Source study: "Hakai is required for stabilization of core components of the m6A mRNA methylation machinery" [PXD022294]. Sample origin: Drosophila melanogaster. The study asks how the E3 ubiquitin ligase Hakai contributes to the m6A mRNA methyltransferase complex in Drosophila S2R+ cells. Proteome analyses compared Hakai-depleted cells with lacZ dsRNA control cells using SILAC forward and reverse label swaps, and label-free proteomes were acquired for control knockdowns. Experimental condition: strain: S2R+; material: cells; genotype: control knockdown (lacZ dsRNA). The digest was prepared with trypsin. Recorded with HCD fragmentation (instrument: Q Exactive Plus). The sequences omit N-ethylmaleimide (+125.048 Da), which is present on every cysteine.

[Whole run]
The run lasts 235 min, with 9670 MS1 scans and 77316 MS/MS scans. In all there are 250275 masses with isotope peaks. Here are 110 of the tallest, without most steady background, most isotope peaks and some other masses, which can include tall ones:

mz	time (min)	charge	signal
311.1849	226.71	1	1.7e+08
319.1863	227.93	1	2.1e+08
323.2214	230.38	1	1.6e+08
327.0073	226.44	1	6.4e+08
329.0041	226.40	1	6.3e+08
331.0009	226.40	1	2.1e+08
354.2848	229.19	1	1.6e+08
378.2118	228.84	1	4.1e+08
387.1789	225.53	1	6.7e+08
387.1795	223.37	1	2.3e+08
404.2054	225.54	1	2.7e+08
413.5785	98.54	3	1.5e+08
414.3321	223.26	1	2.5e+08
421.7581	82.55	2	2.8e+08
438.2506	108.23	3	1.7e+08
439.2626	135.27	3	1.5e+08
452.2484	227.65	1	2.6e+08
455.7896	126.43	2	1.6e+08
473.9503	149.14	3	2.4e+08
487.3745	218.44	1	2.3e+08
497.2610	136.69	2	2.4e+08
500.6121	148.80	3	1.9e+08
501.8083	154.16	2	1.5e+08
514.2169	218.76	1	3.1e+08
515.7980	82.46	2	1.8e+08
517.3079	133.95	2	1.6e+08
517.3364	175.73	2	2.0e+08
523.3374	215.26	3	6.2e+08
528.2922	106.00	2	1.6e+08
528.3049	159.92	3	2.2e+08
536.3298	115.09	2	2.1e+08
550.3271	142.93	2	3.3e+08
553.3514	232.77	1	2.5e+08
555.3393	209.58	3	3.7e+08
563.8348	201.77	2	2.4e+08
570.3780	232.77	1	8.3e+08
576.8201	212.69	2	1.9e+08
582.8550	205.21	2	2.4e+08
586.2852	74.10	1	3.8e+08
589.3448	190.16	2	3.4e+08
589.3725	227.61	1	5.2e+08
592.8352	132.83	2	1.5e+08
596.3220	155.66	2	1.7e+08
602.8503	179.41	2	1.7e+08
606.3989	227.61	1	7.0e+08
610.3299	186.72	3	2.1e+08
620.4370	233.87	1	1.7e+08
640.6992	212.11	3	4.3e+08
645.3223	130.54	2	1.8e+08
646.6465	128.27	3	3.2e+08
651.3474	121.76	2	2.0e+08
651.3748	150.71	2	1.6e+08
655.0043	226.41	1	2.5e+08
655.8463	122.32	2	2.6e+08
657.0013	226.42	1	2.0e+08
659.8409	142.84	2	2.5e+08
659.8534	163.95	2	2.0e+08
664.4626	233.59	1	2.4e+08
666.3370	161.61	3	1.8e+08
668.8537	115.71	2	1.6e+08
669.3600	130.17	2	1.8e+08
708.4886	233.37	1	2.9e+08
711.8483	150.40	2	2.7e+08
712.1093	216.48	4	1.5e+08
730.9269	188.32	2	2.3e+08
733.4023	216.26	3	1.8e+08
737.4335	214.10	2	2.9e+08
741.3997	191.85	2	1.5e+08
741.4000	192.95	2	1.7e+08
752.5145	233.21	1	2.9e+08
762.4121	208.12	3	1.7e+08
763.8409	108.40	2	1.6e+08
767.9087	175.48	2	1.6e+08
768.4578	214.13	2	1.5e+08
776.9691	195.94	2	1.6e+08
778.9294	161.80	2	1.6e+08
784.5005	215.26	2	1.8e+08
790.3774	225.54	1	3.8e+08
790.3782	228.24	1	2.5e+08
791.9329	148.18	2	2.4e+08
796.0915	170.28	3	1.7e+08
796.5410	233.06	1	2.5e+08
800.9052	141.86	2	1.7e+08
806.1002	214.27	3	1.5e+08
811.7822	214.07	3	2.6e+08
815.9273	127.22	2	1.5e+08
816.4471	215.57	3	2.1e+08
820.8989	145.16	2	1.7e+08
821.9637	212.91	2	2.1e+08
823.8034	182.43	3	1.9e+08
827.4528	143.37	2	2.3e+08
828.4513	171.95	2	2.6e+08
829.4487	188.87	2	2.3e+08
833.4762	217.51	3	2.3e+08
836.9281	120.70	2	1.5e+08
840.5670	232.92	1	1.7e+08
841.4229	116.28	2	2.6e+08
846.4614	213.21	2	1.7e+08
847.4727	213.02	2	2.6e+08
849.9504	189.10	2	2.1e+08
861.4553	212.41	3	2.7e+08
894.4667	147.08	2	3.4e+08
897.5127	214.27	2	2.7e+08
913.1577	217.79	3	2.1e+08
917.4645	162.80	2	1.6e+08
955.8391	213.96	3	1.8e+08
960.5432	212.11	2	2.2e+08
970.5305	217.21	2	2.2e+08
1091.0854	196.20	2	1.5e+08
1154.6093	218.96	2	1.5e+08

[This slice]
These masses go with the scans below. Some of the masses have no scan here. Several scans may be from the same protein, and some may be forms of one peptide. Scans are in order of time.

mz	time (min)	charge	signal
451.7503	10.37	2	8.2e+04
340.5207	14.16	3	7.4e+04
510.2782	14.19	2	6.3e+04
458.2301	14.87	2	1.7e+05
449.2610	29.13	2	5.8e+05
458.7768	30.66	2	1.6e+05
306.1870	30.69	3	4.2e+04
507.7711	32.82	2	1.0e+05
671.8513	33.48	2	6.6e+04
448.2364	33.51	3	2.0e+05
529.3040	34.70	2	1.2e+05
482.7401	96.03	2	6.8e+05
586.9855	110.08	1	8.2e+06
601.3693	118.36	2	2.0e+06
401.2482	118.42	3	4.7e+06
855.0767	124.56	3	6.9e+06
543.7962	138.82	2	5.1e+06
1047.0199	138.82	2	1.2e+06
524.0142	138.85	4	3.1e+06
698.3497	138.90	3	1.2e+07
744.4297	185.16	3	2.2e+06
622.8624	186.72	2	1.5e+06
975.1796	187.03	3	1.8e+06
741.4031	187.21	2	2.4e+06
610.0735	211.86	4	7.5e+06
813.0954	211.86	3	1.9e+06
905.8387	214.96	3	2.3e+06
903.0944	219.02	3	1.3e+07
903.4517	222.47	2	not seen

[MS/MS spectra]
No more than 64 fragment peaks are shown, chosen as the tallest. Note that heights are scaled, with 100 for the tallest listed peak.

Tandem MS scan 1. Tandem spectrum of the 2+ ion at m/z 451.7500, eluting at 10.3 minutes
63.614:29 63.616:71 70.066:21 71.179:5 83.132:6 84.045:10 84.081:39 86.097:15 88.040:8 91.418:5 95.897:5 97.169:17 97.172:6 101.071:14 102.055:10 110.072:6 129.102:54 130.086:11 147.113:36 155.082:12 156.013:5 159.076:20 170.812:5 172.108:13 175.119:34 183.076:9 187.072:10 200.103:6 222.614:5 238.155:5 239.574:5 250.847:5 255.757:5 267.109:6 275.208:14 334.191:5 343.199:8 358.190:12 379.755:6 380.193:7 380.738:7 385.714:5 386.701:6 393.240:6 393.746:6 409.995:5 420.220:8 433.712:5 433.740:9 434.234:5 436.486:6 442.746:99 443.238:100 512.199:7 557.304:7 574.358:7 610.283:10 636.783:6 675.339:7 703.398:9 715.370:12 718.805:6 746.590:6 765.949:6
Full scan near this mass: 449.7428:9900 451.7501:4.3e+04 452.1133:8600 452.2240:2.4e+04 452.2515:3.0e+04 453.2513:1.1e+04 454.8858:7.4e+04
Assignments: -
Sequence: unassigned

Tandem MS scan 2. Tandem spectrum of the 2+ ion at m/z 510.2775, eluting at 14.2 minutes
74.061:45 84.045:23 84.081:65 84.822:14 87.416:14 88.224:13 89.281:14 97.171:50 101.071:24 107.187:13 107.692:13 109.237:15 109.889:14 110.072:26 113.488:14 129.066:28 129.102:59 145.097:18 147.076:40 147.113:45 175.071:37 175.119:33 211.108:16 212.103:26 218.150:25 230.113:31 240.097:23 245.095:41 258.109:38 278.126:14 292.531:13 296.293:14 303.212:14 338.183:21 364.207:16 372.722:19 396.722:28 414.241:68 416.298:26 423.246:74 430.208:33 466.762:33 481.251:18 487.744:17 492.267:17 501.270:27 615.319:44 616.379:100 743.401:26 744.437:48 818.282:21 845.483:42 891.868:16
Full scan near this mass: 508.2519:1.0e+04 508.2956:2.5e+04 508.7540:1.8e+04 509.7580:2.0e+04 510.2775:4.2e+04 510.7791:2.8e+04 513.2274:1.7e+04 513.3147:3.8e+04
Assignments:
  147.113 y1
  303.212 y2
  416.298 y3
  616.379 y5
  744.437 y6
  372.722 y6^2+
  845.483 y7
  423.246 y7^2+
  466.762 y8^2+
  175.071 b2
  129.102 y1-H2O
  364.207 y6-NH3^2+
  414.241 y7-H2O^2+
  258.109 b3-H2O
  147.076 a2
  501.270 precursor-H2O^2+
  212.103 int. TQ-H2O
  230.113 int. TQ
  74.061 immonium T
  84.045 immonium E-H2O
  84.081 immonium K-NH3
  101.071 immonium Q
Sequence: SSTQAEIRK
Confidence: 0.99

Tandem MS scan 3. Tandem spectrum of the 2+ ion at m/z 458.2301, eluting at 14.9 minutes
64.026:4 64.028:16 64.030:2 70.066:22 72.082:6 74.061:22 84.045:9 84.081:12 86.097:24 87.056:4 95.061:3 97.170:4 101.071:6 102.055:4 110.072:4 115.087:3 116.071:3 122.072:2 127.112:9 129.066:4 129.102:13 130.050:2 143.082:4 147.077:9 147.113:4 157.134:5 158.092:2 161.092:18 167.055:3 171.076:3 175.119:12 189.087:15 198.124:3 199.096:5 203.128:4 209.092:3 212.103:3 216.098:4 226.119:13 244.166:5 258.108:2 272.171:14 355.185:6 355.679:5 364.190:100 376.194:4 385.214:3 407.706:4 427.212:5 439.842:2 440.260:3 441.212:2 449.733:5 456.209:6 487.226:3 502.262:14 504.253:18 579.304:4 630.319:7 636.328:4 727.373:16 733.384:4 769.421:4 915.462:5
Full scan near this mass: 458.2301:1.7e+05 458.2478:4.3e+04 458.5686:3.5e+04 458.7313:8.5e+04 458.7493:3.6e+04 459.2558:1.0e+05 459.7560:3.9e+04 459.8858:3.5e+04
Assignments:
  175.119 y1
  272.171 y2
  502.262 y4
  630.319 y5
  727.373 y6
  364.190 y6^2+
  407.706 y7^2+
  189.087 b2
  158.092 y1-NH3
  355.185 y6-H2O^2+
  355.679 y6-NH3^2+
  171.076 b2-H2O
  74.061 a1
  161.092 a2
  198.124 int. PQ-CO
  226.119 int. PQ
  456.209 int. PQTE
  70.066 immonium P
  84.045 immonium E-H2O
  101.071 immonium Q
  102.055 immonium E
Sequence: TSPQTEPR
Confidence: 0.99

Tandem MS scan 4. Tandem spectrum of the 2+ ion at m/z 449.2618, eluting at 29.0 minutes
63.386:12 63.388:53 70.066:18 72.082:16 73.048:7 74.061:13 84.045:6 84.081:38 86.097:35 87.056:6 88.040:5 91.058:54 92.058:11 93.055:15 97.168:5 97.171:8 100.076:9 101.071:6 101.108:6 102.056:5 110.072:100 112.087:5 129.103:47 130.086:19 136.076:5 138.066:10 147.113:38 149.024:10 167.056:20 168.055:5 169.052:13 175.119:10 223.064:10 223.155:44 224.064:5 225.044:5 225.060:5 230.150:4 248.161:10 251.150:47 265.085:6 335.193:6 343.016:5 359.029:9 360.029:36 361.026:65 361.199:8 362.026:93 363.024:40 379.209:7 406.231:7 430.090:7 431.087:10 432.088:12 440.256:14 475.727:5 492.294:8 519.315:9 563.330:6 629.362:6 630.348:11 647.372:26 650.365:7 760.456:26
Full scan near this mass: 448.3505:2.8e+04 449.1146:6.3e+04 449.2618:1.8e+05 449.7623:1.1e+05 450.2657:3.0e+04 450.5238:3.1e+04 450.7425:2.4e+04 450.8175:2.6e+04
Assignments:
  147.113 y1
  248.161 y2
  335.193 y3
  406.231 y4
  519.315 y5
  647.372 y6
  760.456 y7
  251.150 b2
  379.209 b3
  492.294 b4
  563.330 b5
  650.365 b6
  129.103 y1-H2O
  130.086 y1-NH3
  230.150 y2-H2O
  629.362 y6-H2O
  630.348 y6-NH3
  361.199 b3-H2O
  223.155 a2
  440.256 precursor-H2O^2+
  74.061 immonium T
  84.045 immonium Q-NH3
  84.081 immonium K-NH3
  86.097 immonium L/I
  101.071 immonium Q
  101.108 immonium K
  110.072 immonium H
Sequence: HLQIASTK
Confidence: 0.99

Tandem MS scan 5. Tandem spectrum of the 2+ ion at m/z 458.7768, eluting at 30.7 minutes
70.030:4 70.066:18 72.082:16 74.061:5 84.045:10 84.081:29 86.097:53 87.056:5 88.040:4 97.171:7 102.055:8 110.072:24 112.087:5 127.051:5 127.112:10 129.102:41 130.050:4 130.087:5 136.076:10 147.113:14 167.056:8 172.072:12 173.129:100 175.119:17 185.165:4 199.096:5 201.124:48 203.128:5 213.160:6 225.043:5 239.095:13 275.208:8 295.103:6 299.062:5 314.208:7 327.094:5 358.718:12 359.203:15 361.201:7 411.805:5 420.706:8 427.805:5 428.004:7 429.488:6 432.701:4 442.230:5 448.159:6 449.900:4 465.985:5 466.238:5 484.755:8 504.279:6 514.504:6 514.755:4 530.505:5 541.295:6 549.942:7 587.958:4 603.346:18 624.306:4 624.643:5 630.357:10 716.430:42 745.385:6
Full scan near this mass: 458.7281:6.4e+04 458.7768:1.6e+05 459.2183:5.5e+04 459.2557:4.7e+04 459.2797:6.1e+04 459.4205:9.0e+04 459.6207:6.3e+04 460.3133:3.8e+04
Assignments:
  147.113 y1
  275.208 y2
  504.279 y4
  603.346 y5
  716.430 y6
  358.718 y6^2+
  201.124 b2
  314.208 b3
  129.102 y1-H2O
  130.087 y1-NH3
  173.129 a2
  185.165 int. LV-CO
  213.160 int. LV
  442.230 int. LVND
  72.082 immonium V
  84.081 immonium K-NH3
  86.097 immonium L/I
  87.056 immonium N
  88.040 immonium D
Sequence: SILVNDKK
Confidence: 0.95

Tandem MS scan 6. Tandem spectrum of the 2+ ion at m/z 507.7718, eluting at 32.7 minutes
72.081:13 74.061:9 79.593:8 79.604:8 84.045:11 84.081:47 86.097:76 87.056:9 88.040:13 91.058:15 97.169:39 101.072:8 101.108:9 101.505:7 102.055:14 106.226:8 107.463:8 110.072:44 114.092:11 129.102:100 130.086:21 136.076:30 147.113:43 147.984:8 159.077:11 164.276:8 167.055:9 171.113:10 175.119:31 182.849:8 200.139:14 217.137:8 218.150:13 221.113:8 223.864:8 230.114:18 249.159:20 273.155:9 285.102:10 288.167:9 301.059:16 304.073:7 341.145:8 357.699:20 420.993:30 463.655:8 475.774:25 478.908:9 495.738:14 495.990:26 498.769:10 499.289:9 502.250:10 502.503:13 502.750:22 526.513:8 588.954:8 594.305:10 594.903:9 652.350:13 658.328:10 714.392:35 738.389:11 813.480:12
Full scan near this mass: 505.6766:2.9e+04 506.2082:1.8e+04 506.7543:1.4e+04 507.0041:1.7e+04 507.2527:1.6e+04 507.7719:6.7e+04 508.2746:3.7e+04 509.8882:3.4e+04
Assignments: -
Sequence: no peptide assigned

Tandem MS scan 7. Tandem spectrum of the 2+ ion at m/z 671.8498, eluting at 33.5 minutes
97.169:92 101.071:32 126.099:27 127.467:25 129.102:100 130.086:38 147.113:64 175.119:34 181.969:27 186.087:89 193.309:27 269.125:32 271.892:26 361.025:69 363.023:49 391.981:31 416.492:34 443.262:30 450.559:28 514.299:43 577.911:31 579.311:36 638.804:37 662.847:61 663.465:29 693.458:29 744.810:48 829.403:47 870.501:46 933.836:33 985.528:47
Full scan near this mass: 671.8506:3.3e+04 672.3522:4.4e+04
Assignments:
  147.113 y1
  443.262 y4
  514.299 y5
  870.501 y8
  985.528 y9
  579.311 y11^2+
  186.087 b2
  829.403 b8
  129.102 y1-H2O
  130.086 y1-NH3
  269.125 b3-H2O
  662.847 precursor-H2O^2+
  101.071 immonium Q
Sequence: ANTADIKDAPAQK
Confidence: 0.99

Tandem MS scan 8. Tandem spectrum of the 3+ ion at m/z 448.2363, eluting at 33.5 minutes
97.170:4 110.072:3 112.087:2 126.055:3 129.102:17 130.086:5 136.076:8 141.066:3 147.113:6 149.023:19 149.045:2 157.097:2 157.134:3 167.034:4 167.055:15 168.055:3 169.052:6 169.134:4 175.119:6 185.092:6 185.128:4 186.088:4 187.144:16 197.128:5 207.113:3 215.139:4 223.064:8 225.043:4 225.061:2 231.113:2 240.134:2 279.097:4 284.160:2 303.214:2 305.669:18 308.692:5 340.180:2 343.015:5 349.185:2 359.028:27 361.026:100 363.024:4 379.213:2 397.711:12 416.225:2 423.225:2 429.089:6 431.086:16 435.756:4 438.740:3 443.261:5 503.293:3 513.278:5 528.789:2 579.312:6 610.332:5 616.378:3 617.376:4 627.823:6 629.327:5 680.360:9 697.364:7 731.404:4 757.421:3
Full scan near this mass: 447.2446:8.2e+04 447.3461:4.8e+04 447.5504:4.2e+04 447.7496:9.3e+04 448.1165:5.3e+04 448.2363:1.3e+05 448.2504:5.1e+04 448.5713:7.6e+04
Same neutral mass as scan 7, in a different charge state and at about the same time. Recurring here: that scan's b2, y1, y4 and y11^2+.
Assignments:
  147.113 y1
  443.261 y4
  629.327 y6
  757.421 y7
  379.213 y7^2+
  435.756 y8^2+
  528.789 y10^2+
  579.312 y11^2+
  186.088 b2
  129.102 y1-H2O
  130.086 y1-NH3
  627.823 y12-NH3^2+
Sequence: ANTADIKDAPAQK
Confidence: 0.90

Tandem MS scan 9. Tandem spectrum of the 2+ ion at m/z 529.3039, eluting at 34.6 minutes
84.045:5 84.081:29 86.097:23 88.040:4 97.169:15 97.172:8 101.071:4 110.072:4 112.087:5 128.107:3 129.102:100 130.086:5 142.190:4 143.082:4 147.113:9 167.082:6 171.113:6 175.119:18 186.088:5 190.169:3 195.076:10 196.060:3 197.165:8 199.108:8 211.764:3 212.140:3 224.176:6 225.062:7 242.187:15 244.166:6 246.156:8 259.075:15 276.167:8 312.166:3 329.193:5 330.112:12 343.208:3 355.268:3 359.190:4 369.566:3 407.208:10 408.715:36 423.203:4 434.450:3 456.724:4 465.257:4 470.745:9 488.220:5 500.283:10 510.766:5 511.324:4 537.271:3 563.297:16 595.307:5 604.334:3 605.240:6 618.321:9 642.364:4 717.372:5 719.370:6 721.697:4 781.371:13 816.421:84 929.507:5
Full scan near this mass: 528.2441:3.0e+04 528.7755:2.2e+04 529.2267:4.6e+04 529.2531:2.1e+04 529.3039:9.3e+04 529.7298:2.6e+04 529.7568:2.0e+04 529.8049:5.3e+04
Assignments:
  175.119 y1
  246.156 y2
  618.321 y6
  719.370 y7
  816.421 y8
  408.715 y8^2+
  929.507 y9
  465.257 y9^2+
  242.187 b2
  224.176 b2-H2O
  84.045 immonium E-H2O
  84.081 immonium K-NH3
  86.097 immonium L/I
  112.087 immonium R-NH3
Sequence: KIPTTAAEAR
Confidence: 0.99

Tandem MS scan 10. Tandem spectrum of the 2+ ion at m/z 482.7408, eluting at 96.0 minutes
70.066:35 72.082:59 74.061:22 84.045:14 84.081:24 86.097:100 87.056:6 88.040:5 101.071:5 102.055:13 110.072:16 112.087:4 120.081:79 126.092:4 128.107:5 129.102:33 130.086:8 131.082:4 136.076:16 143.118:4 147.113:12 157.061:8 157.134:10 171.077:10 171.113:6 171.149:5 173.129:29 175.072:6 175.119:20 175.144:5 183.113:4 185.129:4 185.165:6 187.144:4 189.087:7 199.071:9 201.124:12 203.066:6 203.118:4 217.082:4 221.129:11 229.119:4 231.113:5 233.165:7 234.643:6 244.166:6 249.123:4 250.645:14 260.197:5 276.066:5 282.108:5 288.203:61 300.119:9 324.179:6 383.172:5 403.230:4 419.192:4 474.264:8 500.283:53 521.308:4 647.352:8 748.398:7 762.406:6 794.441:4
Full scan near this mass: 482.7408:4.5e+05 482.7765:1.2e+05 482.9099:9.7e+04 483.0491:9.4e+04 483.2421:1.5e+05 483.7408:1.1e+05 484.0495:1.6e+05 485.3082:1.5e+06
Assignments:
  175.119 y1
  288.203 y2
  403.230 y3
  500.283 y4
  250.645 y4^2+
  647.352 y5
  324.179 y5^2+
  748.398 y6
  217.082 b2
  199.071 b2-H2O
  300.119 b3-H2O
  102.055 a1
  189.087 a2
  201.124 int. DI-CO
  221.129 int. TF-CO
  229.119 int. DI
  231.113 int. TF-H2O
  249.123 int. TF
  70.066 immonium P
  74.061 immonium T
  84.045 immonium E-H2O
  86.097 immonium L/I
  88.040 immonium D
  112.087 immonium R-NH3
  120.081 immonium F
Sequence: ESTFPDIR
Confidence: 0.99

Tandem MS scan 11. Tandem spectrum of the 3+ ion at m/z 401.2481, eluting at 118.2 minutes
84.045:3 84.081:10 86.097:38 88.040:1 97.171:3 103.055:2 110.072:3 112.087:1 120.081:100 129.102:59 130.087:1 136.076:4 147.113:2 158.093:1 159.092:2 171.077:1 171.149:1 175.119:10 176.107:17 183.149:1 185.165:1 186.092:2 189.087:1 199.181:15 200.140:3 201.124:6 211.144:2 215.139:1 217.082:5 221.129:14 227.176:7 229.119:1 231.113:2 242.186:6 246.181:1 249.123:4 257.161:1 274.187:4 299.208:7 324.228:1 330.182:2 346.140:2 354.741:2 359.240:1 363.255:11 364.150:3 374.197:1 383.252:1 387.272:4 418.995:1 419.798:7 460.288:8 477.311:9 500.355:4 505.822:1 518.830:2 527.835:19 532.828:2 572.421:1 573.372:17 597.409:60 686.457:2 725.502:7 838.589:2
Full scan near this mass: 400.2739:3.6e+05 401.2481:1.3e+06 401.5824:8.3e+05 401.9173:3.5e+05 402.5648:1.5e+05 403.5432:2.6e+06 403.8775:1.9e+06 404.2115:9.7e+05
Assignments:
  175.119 y1
  274.187 y2
  387.272 y3
  500.355 y4
  597.409 y5
  299.208 y5^2+
  725.502 y6
  363.255 y6^2+
  838.589 y7
  419.798 y7^2+
  477.311 y8^2+
  527.835 y9^2+
  249.123 b2
  364.150 b3
  158.093 y1-NH3
  257.161 y2-NH3
  354.741 y6-NH3^2+
  518.830 y9-H2O^2+
  231.113 b2-H2O
  346.140 b3-H2O
  221.129 a2
  183.149 int. PL-CO
  189.087 int. TD-CO
  199.181 int. LI-CO
  201.124 int. DI-CO
  211.144 int. PL
  217.082 int. TD
  227.176 int. LI
  229.119 int. DI
  242.186 int. IK
  324.228 int. PLI
  84.081 immonium K-NH3
  86.097 immonium L/I
  88.040 immonium D
  112.087 immonium R-NH3
  120.081 immonium F
Sequence: FTDIKPLIVR
Confidence: 0.99

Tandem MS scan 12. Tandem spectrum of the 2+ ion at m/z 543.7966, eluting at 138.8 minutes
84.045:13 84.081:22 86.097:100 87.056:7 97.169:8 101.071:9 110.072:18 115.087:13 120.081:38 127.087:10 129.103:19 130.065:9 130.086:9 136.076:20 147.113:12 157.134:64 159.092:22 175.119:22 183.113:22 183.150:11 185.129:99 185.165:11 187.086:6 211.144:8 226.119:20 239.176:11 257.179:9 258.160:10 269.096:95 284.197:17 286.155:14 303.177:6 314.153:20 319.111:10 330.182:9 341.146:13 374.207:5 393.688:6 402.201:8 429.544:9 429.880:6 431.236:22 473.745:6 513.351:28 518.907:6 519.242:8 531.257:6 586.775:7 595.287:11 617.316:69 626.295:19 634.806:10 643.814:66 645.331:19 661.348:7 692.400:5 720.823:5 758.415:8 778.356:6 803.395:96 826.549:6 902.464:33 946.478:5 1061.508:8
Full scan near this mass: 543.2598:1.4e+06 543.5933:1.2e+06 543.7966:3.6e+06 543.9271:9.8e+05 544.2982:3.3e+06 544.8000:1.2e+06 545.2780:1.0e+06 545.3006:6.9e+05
Assignments:
  175.119 y1
  303.177 y2
  431.236 y3
  617.316 y4
  803.395 y5
  402.201 y5^2+
  902.464 y6
  185.129 b2
  284.197 b3
  393.688 y5-NH3^2+
  157.134 a2
  258.160 int. VW-CO
  286.155 int. VW
  84.045 immonium Q-NH3
  86.097 immonium L/I
  101.071 immonium Q
  159.092 immonium W
Sequence: ALVWWQQR
Confidence: 0.99

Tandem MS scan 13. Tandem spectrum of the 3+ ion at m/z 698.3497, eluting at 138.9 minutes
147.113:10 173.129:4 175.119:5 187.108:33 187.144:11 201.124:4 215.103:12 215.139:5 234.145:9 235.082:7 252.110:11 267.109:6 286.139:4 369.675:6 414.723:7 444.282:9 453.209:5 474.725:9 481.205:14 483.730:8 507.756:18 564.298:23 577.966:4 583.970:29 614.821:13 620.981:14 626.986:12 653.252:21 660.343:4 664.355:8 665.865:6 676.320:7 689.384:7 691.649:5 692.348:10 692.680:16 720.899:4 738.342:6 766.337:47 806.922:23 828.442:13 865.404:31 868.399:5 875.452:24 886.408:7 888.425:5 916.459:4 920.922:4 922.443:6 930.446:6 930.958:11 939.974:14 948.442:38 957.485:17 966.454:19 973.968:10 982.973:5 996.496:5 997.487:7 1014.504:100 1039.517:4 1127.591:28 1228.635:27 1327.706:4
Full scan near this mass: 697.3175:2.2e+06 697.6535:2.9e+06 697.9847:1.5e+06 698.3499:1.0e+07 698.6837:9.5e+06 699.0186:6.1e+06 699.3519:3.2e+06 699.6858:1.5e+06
Assignments:
  147.113 y1
  234.145 y2
  444.282 y4
  828.442 y6
  414.723 y6^2+
  957.485 y7
  1014.504 y8
  507.756 y8^2+
  1127.591 y9
  564.298 y9^2+
  1228.635 y10
  614.821 y10^2+
  1327.706 y11
  664.355 y11^2+
  720.899 y12^2+
  806.922 y14^2+
  875.452 y15^2+
  583.970 y15^3+
  939.974 y16^2+
  626.986 y16^3+
  215.103 b2
  481.205 b4
  653.252 b6
  766.337 b7
  865.404 b8
  966.454 b9
  483.730 b9^2+
  930.446 b16^2+
  973.968 b17^2+
  996.496 y8-H2O
  997.487 y8-NH3
  948.442 b9-H2O
  474.725 b9-H2O^2+
  187.108 a2
  453.209 a4
  738.342 a7
  692.348 precursor-H2O^3+
  692.680 precursor-NH3^3+
  173.129 int. VT-CO
  187.144 int. TI-CO
  201.124 int. VT
  215.139 int. TI
  267.109 int. EH
  286.139 int. GDI
Sequence: DVEHGDIVTIGECRPLSK
Confidence: 0.99

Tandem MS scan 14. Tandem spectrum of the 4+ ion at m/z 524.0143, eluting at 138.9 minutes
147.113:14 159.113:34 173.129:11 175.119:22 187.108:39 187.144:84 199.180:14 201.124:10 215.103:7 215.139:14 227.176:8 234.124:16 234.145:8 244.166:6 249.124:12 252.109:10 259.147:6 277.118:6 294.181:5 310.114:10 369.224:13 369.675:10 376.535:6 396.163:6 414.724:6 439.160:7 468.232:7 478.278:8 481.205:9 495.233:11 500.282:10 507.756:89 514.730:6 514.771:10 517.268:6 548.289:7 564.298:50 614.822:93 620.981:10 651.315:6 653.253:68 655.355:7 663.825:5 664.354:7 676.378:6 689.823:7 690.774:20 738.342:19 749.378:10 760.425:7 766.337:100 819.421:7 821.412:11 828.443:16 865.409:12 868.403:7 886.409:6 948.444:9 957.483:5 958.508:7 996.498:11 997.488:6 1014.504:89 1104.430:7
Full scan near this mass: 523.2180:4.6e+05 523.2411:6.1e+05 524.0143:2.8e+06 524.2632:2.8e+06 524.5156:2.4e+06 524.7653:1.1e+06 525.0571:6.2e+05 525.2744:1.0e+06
Same neutral mass as scan 13, in a different charge state and at about the same time. Recurring here: scan 13's y6, y6^2+, y7, y8, y8^2+, y9^2+, y10^2+ and y11^2+.
Assignments:
  147.113 y1
  234.145 y2
  828.443 y6
  414.724 y6^2+
  957.483 y7
  1014.504 y8
  507.756 y8^2+
  564.298 y9^2+
  376.535 y9^3+
  614.822 y10^2+
  664.354 y11^2+
  215.103 b2
  481.205 b4
  653.253 b6
  766.337 b7
  865.409 b8
  996.498 y8-H2O
  655.355 y11-H2O^2+
  948.444 b9-H2O
  187.108 a2
  738.342 a7
  173.129 int. VT-CO
  187.144 int. TI-CO
  201.124 int. VT
  215.139 int. TI
  310.114 int. HGD
  439.160 int. EHGD
Sequence: DVEHGDIVTIGECRPLSK
Confidence: 0.99

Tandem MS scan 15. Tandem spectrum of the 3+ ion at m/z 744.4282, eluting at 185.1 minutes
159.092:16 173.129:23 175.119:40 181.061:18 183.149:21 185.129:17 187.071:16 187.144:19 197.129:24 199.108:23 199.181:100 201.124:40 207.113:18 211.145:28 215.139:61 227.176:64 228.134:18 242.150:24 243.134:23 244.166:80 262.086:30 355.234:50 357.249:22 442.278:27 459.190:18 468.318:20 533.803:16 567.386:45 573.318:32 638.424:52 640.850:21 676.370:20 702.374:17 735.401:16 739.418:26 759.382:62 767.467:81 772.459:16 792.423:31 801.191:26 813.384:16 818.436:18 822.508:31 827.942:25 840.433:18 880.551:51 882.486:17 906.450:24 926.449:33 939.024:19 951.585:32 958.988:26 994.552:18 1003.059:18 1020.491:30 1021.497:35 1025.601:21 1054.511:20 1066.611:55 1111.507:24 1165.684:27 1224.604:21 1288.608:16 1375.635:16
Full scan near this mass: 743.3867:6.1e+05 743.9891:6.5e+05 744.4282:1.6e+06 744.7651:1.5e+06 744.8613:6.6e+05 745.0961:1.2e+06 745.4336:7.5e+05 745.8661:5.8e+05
Assignments:
  244.166 y2
  357.249 y3
  567.386 y5
  638.424 y6
  767.467 y7
  880.551 y8
  951.585 y9
  818.436 y15^2+
  882.486 y16^2+
  939.024 y17^2+
  1003.059 y18^2+
  227.176 b2
  355.234 b3
  468.318 b4
  822.508 b7
  533.803 b9^2+
  640.850 b11^2+
  676.370 b12^2+
  994.552 b18^2+
  199.181 a2
  183.149 int. PI-CO
  185.129 int. AL
  187.071 int. DA
  211.145 int. PI
  215.139 int. LE-CO
  242.150 int. LQ
  243.134 int. LE
  459.190 int. PM[+15.9949]VD
Sequence: LLQLKPEPM[+15.9949]VDALEAPILPK
Confidence: 0.99

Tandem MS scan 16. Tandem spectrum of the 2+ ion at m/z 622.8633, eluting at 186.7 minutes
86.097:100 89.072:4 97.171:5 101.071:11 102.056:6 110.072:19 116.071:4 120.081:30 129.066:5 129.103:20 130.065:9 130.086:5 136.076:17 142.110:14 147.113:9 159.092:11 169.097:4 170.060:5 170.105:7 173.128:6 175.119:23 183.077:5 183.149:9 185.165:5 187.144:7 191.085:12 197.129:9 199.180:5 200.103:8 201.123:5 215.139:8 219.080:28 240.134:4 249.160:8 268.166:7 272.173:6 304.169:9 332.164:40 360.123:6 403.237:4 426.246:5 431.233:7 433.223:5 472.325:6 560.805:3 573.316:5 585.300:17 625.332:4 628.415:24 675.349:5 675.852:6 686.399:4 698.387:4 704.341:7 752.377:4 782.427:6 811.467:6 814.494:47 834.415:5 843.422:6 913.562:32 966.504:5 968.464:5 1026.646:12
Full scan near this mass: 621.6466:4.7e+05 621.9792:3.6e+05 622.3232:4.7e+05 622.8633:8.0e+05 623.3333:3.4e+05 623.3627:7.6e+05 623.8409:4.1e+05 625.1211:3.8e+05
Assignments:
  175.119 y1
  472.325 y4
  628.415 y6
  814.494 y7
  913.562 y8
  1026.646 y9
  219.080 b2
  332.164 b3
  431.233 b4
  268.166 b3-CH4SO
  191.085 a2
  304.169 a3
  403.237 a4
  86.097 immonium L/I
  159.092 immonium W
Sequence: M[+15.9949]ALVWGVIIAR
Confidence: 0.99

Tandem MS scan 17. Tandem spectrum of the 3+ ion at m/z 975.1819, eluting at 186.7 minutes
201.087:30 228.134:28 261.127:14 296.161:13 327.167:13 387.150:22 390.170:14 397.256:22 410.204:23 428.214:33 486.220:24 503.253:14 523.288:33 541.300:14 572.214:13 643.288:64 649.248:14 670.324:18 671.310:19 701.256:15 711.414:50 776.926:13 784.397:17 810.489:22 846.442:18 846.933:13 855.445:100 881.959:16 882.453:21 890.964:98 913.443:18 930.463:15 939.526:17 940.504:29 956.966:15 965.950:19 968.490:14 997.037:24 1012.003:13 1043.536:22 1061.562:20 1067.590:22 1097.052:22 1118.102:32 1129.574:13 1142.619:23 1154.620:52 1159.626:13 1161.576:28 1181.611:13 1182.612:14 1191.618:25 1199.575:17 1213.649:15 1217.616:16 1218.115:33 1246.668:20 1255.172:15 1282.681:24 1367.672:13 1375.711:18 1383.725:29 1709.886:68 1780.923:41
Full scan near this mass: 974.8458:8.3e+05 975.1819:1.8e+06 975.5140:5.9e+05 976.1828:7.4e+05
Assignments:
  397.256 y3
  711.414 y6
  810.489 y7
  939.526 y8
  1067.590 y9
  1154.620 y10
  1282.681 y11
  1383.725 y12
  1709.886 y15
  855.445 y15^2+
  1780.923 y16
  890.964 y16^2+
  940.504 y17^2+
  997.037 y18^2+
  1061.562 y19^2+
  1118.102 y20^2+
  1191.618 y21^2+
  201.087 b2
  428.214 b4
  541.300 b5
  930.463 b8
  1043.536 b9
  1142.619 b10
  1213.649 b11
  846.442 y15-H2O^2+
  846.933 y15-NH3^2+
  881.959 y16-H2O^2+
  882.453 y16-NH3^2+
  1159.626 y21-CH4SO^2+
  1182.612 y21-H2O^2+
  296.161 b3-H2O
  410.204 b4-H2O
  523.288 b5-H2O
  670.324 b6-H2O
  671.310 b6-NH3
  784.397 b7-NH3
  913.443 b8-NH3
  228.134 int. LN
  261.127 int. LM[+15.9949]
  327.167 int. PTQ
  390.170 int. M[+15.9949]LE
  503.253 int. LM[+15.9949]LE
Sequence: EALNLM[+15.9949]LELVAPTQTQSQEVSNIHIK selected as M+1
Confidence: 0.99

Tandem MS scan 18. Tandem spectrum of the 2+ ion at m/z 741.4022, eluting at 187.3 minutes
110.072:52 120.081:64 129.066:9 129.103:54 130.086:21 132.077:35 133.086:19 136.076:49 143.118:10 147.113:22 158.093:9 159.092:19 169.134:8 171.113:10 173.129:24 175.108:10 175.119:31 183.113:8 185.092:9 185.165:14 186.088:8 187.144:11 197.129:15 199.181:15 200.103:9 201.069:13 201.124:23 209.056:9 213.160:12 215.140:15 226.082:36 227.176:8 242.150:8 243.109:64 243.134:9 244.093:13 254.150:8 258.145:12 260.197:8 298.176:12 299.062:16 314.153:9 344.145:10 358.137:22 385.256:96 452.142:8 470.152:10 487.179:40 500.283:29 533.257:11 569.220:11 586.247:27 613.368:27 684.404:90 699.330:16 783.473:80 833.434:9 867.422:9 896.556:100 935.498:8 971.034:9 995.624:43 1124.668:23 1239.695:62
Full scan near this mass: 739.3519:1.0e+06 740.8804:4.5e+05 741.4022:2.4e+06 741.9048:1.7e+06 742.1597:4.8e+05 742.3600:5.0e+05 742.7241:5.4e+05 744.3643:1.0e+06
Assignments:
  175.119 y1
  385.256 y3
  500.283 y4
  613.368 y5
  684.404 y6
  783.473 y7
  896.556 y8
  995.624 y9
  1124.668 y10
  1239.695 y11
  243.109 b2
  358.137 b3
  487.179 b4
  586.247 b5
  699.330 b6
  158.093 y1-NH3
  226.082 b2-NH3
  470.152 b4-NH3
  569.220 b5-NH3
  143.118 int. VA-CO
  171.113 int. VA
  185.165 int. VL-CO
  213.160 int. VL
  244.093 int. QD
  344.145 int. DEV
Sequence: NQDEVLVALDPLR
Confidence: 0.99

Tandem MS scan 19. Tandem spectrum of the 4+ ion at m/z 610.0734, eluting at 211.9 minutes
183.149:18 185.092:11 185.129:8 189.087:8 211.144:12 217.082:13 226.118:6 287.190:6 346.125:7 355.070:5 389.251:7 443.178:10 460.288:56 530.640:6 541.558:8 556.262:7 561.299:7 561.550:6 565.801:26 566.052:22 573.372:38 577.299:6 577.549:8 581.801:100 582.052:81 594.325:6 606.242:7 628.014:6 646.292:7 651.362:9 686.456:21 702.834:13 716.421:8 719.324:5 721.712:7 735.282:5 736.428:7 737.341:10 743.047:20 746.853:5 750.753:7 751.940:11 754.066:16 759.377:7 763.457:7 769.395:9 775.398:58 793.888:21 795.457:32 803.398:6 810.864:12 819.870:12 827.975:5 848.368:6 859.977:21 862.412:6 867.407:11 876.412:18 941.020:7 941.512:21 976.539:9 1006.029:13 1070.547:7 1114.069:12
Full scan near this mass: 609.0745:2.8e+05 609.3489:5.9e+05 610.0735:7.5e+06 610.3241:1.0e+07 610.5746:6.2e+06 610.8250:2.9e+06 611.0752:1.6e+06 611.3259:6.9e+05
Assignments:
  389.251 y3
  460.288 y4
  573.372 y5
  287.190 y5^2+
  686.456 y6
  716.421 y12^2+
  751.940 y13^2+
  795.457 y14^2+
  530.640 y14^3+
  859.977 y15^2+
  941.512 y16^2+
  628.014 y16^3+
  1006.029 y17^2+
  1070.547 y18^2+
  1114.069 y19^2+
  743.047 y19^3+
  775.398 y20^3+
  581.801 y20^4+
  211.144 b2
  556.262 b5
  719.324 b6
  848.368 b7
  702.834 b12^2+
  759.377 b13^2+
  876.412 b15^2+
  651.362 y11-NH3^2+
  763.457 y14-CH4SO^2+
  827.975 y15-CH4SO^2+
  793.888 b14-H2O^2+
  867.407 b15-H2O^2+
  183.149 a2
  185.092 int. PS
  185.129 int. AL
  189.087 int. SE-CO
  217.082 int. SE
  346.125 int. SEE
  443.178 int. PSEE
  606.242 int. PSEEY
  735.282 int. PSEEYE
  582.052 y20^4+ isotope
Sequence: IPSEEYESALRELSM[+15.9949]LLANKK
Confidence: 0.99

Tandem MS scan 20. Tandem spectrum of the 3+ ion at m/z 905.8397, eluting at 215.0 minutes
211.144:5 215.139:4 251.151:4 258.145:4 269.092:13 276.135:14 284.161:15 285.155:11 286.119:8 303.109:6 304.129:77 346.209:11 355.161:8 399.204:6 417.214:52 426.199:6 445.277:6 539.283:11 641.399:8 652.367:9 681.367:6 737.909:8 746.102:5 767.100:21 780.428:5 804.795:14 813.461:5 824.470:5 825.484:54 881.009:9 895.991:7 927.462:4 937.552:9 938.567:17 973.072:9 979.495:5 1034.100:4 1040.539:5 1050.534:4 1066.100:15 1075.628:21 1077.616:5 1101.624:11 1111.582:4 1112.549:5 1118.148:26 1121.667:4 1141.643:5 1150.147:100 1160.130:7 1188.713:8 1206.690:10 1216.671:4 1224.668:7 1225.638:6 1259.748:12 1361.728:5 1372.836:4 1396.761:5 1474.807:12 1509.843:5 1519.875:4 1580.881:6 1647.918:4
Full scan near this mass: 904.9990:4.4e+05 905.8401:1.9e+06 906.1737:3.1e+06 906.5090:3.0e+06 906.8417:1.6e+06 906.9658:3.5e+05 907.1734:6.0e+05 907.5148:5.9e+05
Assignments: -
Sequence: no peptide assigned

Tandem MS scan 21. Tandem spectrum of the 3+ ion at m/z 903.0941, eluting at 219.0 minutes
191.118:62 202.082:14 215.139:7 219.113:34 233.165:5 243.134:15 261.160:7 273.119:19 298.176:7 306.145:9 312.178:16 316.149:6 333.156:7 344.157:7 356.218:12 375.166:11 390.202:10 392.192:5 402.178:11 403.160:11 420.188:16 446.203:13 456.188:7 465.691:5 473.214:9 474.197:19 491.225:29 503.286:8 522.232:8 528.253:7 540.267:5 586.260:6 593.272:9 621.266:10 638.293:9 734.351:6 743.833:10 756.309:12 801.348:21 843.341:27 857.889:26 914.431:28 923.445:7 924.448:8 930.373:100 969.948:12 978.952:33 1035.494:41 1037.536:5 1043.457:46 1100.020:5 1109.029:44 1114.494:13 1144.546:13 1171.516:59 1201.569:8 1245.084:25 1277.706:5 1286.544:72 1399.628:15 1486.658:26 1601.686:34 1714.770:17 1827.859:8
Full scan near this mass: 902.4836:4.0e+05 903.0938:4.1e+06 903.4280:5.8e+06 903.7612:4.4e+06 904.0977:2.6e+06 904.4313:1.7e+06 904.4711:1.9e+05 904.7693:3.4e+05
Assignments:
  312.178 y2
  528.253 y4
  756.309 y5
  843.341 y6
  930.373 y7
  465.691 y7^2+
  1043.457 y8
  522.232 y8^2+
  1114.494 y9
  1171.516 y10
  586.260 y10^2+
  1286.544 y11
  1399.628 y12
  1486.658 y13
  743.833 y13^2+
  1601.686 y14
  801.348 y14^2+
  1714.770 y15
  857.889 y15^2+
  1827.859 y16
  914.431 y16^2+
  978.952 y17^2+
  1035.494 y18^2+
  1109.029 y19^2+
  1144.546 y20^2+
  1201.569 y21^2+
  1245.084 y22^2+
  219.113 b2
  306.145 b3
  420.188 b4
  491.225 b5
  638.293 b6
  969.948 y17-H2O^2+
  1100.020 y19-H2O^2+
  402.178 b4-H2O
  403.160 b4-NH3
  473.214 b5-H2O
  474.197 b5-NH3
  621.266 b6-NH3
  734.351 b7-NH3
  191.118 a2
  392.192 a4
  202.082 int. SN
  215.139 int. LE-CO
  233.165 int. FL-CO
  243.134 int. LE
  261.160 int. FL
  273.119 int. SNA
  316.149 int. LDS
  333.156 int. NAF
  356.218 int. LEL
  390.202 int. FLE
  503.286 int. FLEL
Sequence: AFSNAFLELLDSIDGAISSCSEHR
Confidence: 0.99

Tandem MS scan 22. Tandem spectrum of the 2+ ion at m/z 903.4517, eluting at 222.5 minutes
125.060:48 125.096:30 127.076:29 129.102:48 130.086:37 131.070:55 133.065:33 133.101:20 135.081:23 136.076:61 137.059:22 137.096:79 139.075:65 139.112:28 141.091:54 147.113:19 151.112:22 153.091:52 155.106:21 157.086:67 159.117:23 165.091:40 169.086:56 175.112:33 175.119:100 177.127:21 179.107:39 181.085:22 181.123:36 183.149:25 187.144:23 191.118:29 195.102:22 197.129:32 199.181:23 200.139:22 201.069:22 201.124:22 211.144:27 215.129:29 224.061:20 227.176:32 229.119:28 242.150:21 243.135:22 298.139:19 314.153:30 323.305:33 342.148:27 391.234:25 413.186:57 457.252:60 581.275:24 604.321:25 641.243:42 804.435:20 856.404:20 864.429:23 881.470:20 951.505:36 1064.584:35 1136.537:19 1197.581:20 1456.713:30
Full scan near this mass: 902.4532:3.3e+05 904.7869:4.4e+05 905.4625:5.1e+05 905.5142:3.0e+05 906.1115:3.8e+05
Assignments:
  175.119 y1
  457.252 y4
  604.321 y5
  804.435 y7
  951.505 y8
  1064.584 y9
  342.148 b2
  413.186 b3
  641.243 b4
  201.069 a1
  314.153 a2
Sequence: CLACVIFSLFPANR selected as M+2
Confidence: 0.99

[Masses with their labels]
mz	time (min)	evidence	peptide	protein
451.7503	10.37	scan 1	unknown	-
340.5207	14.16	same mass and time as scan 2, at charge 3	SSTQAEIRK	msl-1
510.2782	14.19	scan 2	SSTQAEIRK	msl-1
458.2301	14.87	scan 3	TSPQTEPR	Epg5
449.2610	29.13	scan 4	HLQIASTK	Epg5
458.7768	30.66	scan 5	SILVNDKK	a variant or close relative of msl-1
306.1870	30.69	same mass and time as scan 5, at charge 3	SILVNDKK	a variant or close relative of msl-1
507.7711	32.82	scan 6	unknown	-
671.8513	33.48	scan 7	ANTADIKDAPAQK	msl-1
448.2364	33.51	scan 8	ANTADIKDAPAQK	msl-1
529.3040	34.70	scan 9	KIPTTAAEAR	msl-1
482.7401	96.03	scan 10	ESTFPDIR	Epg5
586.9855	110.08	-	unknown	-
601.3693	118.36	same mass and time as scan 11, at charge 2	FTDIKPLIVR	Epg5
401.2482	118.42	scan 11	FTDIKPLIVR	Epg5
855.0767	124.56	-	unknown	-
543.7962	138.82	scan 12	ALVWWQQR	Epg5
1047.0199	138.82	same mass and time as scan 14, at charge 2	DVEHGDIVTIGECRPLSK	RpS11
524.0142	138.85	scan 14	DVEHGDIVTIGECRPLSK	RpS11
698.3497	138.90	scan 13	DVEHGDIVTIGECRPLSK	RpS11
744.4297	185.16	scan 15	LLQLKPEPM[+15.9949]VDALEAPILPK	msl-1
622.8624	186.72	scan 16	M[+15.9949]ALVWGVIIAR	Epg5
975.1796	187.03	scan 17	EALNLM[+15.9949]LELVAPTQTQSQEVSNIHIK selected as M+1	Epg5
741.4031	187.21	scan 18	NQDEVLVALDPLR	msl-1
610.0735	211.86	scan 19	IPSEEYESALRELSM[+15.9949]LLANKK	Epg5
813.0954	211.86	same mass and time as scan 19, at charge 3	IPSEEYESALRELSM[+15.9949]LLANKK	Epg5
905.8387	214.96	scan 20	unknown	-
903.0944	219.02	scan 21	AFSNAFLELLDSIDGAISSCSEHR	Epg5
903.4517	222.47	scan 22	CLACVIFSLFPANR selected as M+2	Epg5

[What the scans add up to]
- Scans 2, 5, 7, 8, 9, 15 and 18: 6 peptides of Protein male-specific lethal-1 (msl-1, P50535) or of its close relatives.
- Scans 3, 4, 10, 11, 12, 16, 17, 19, 21 and 22: 10 peptides of Ectopic P granules protein 5 homolog (Epg5, Q9VE34). These scans cover residues 2108-2131, 2139-2172, 2284-2302, 2323-2330, 2359-2372, 2376-2406 and 2413-2420 of its 2455 residues.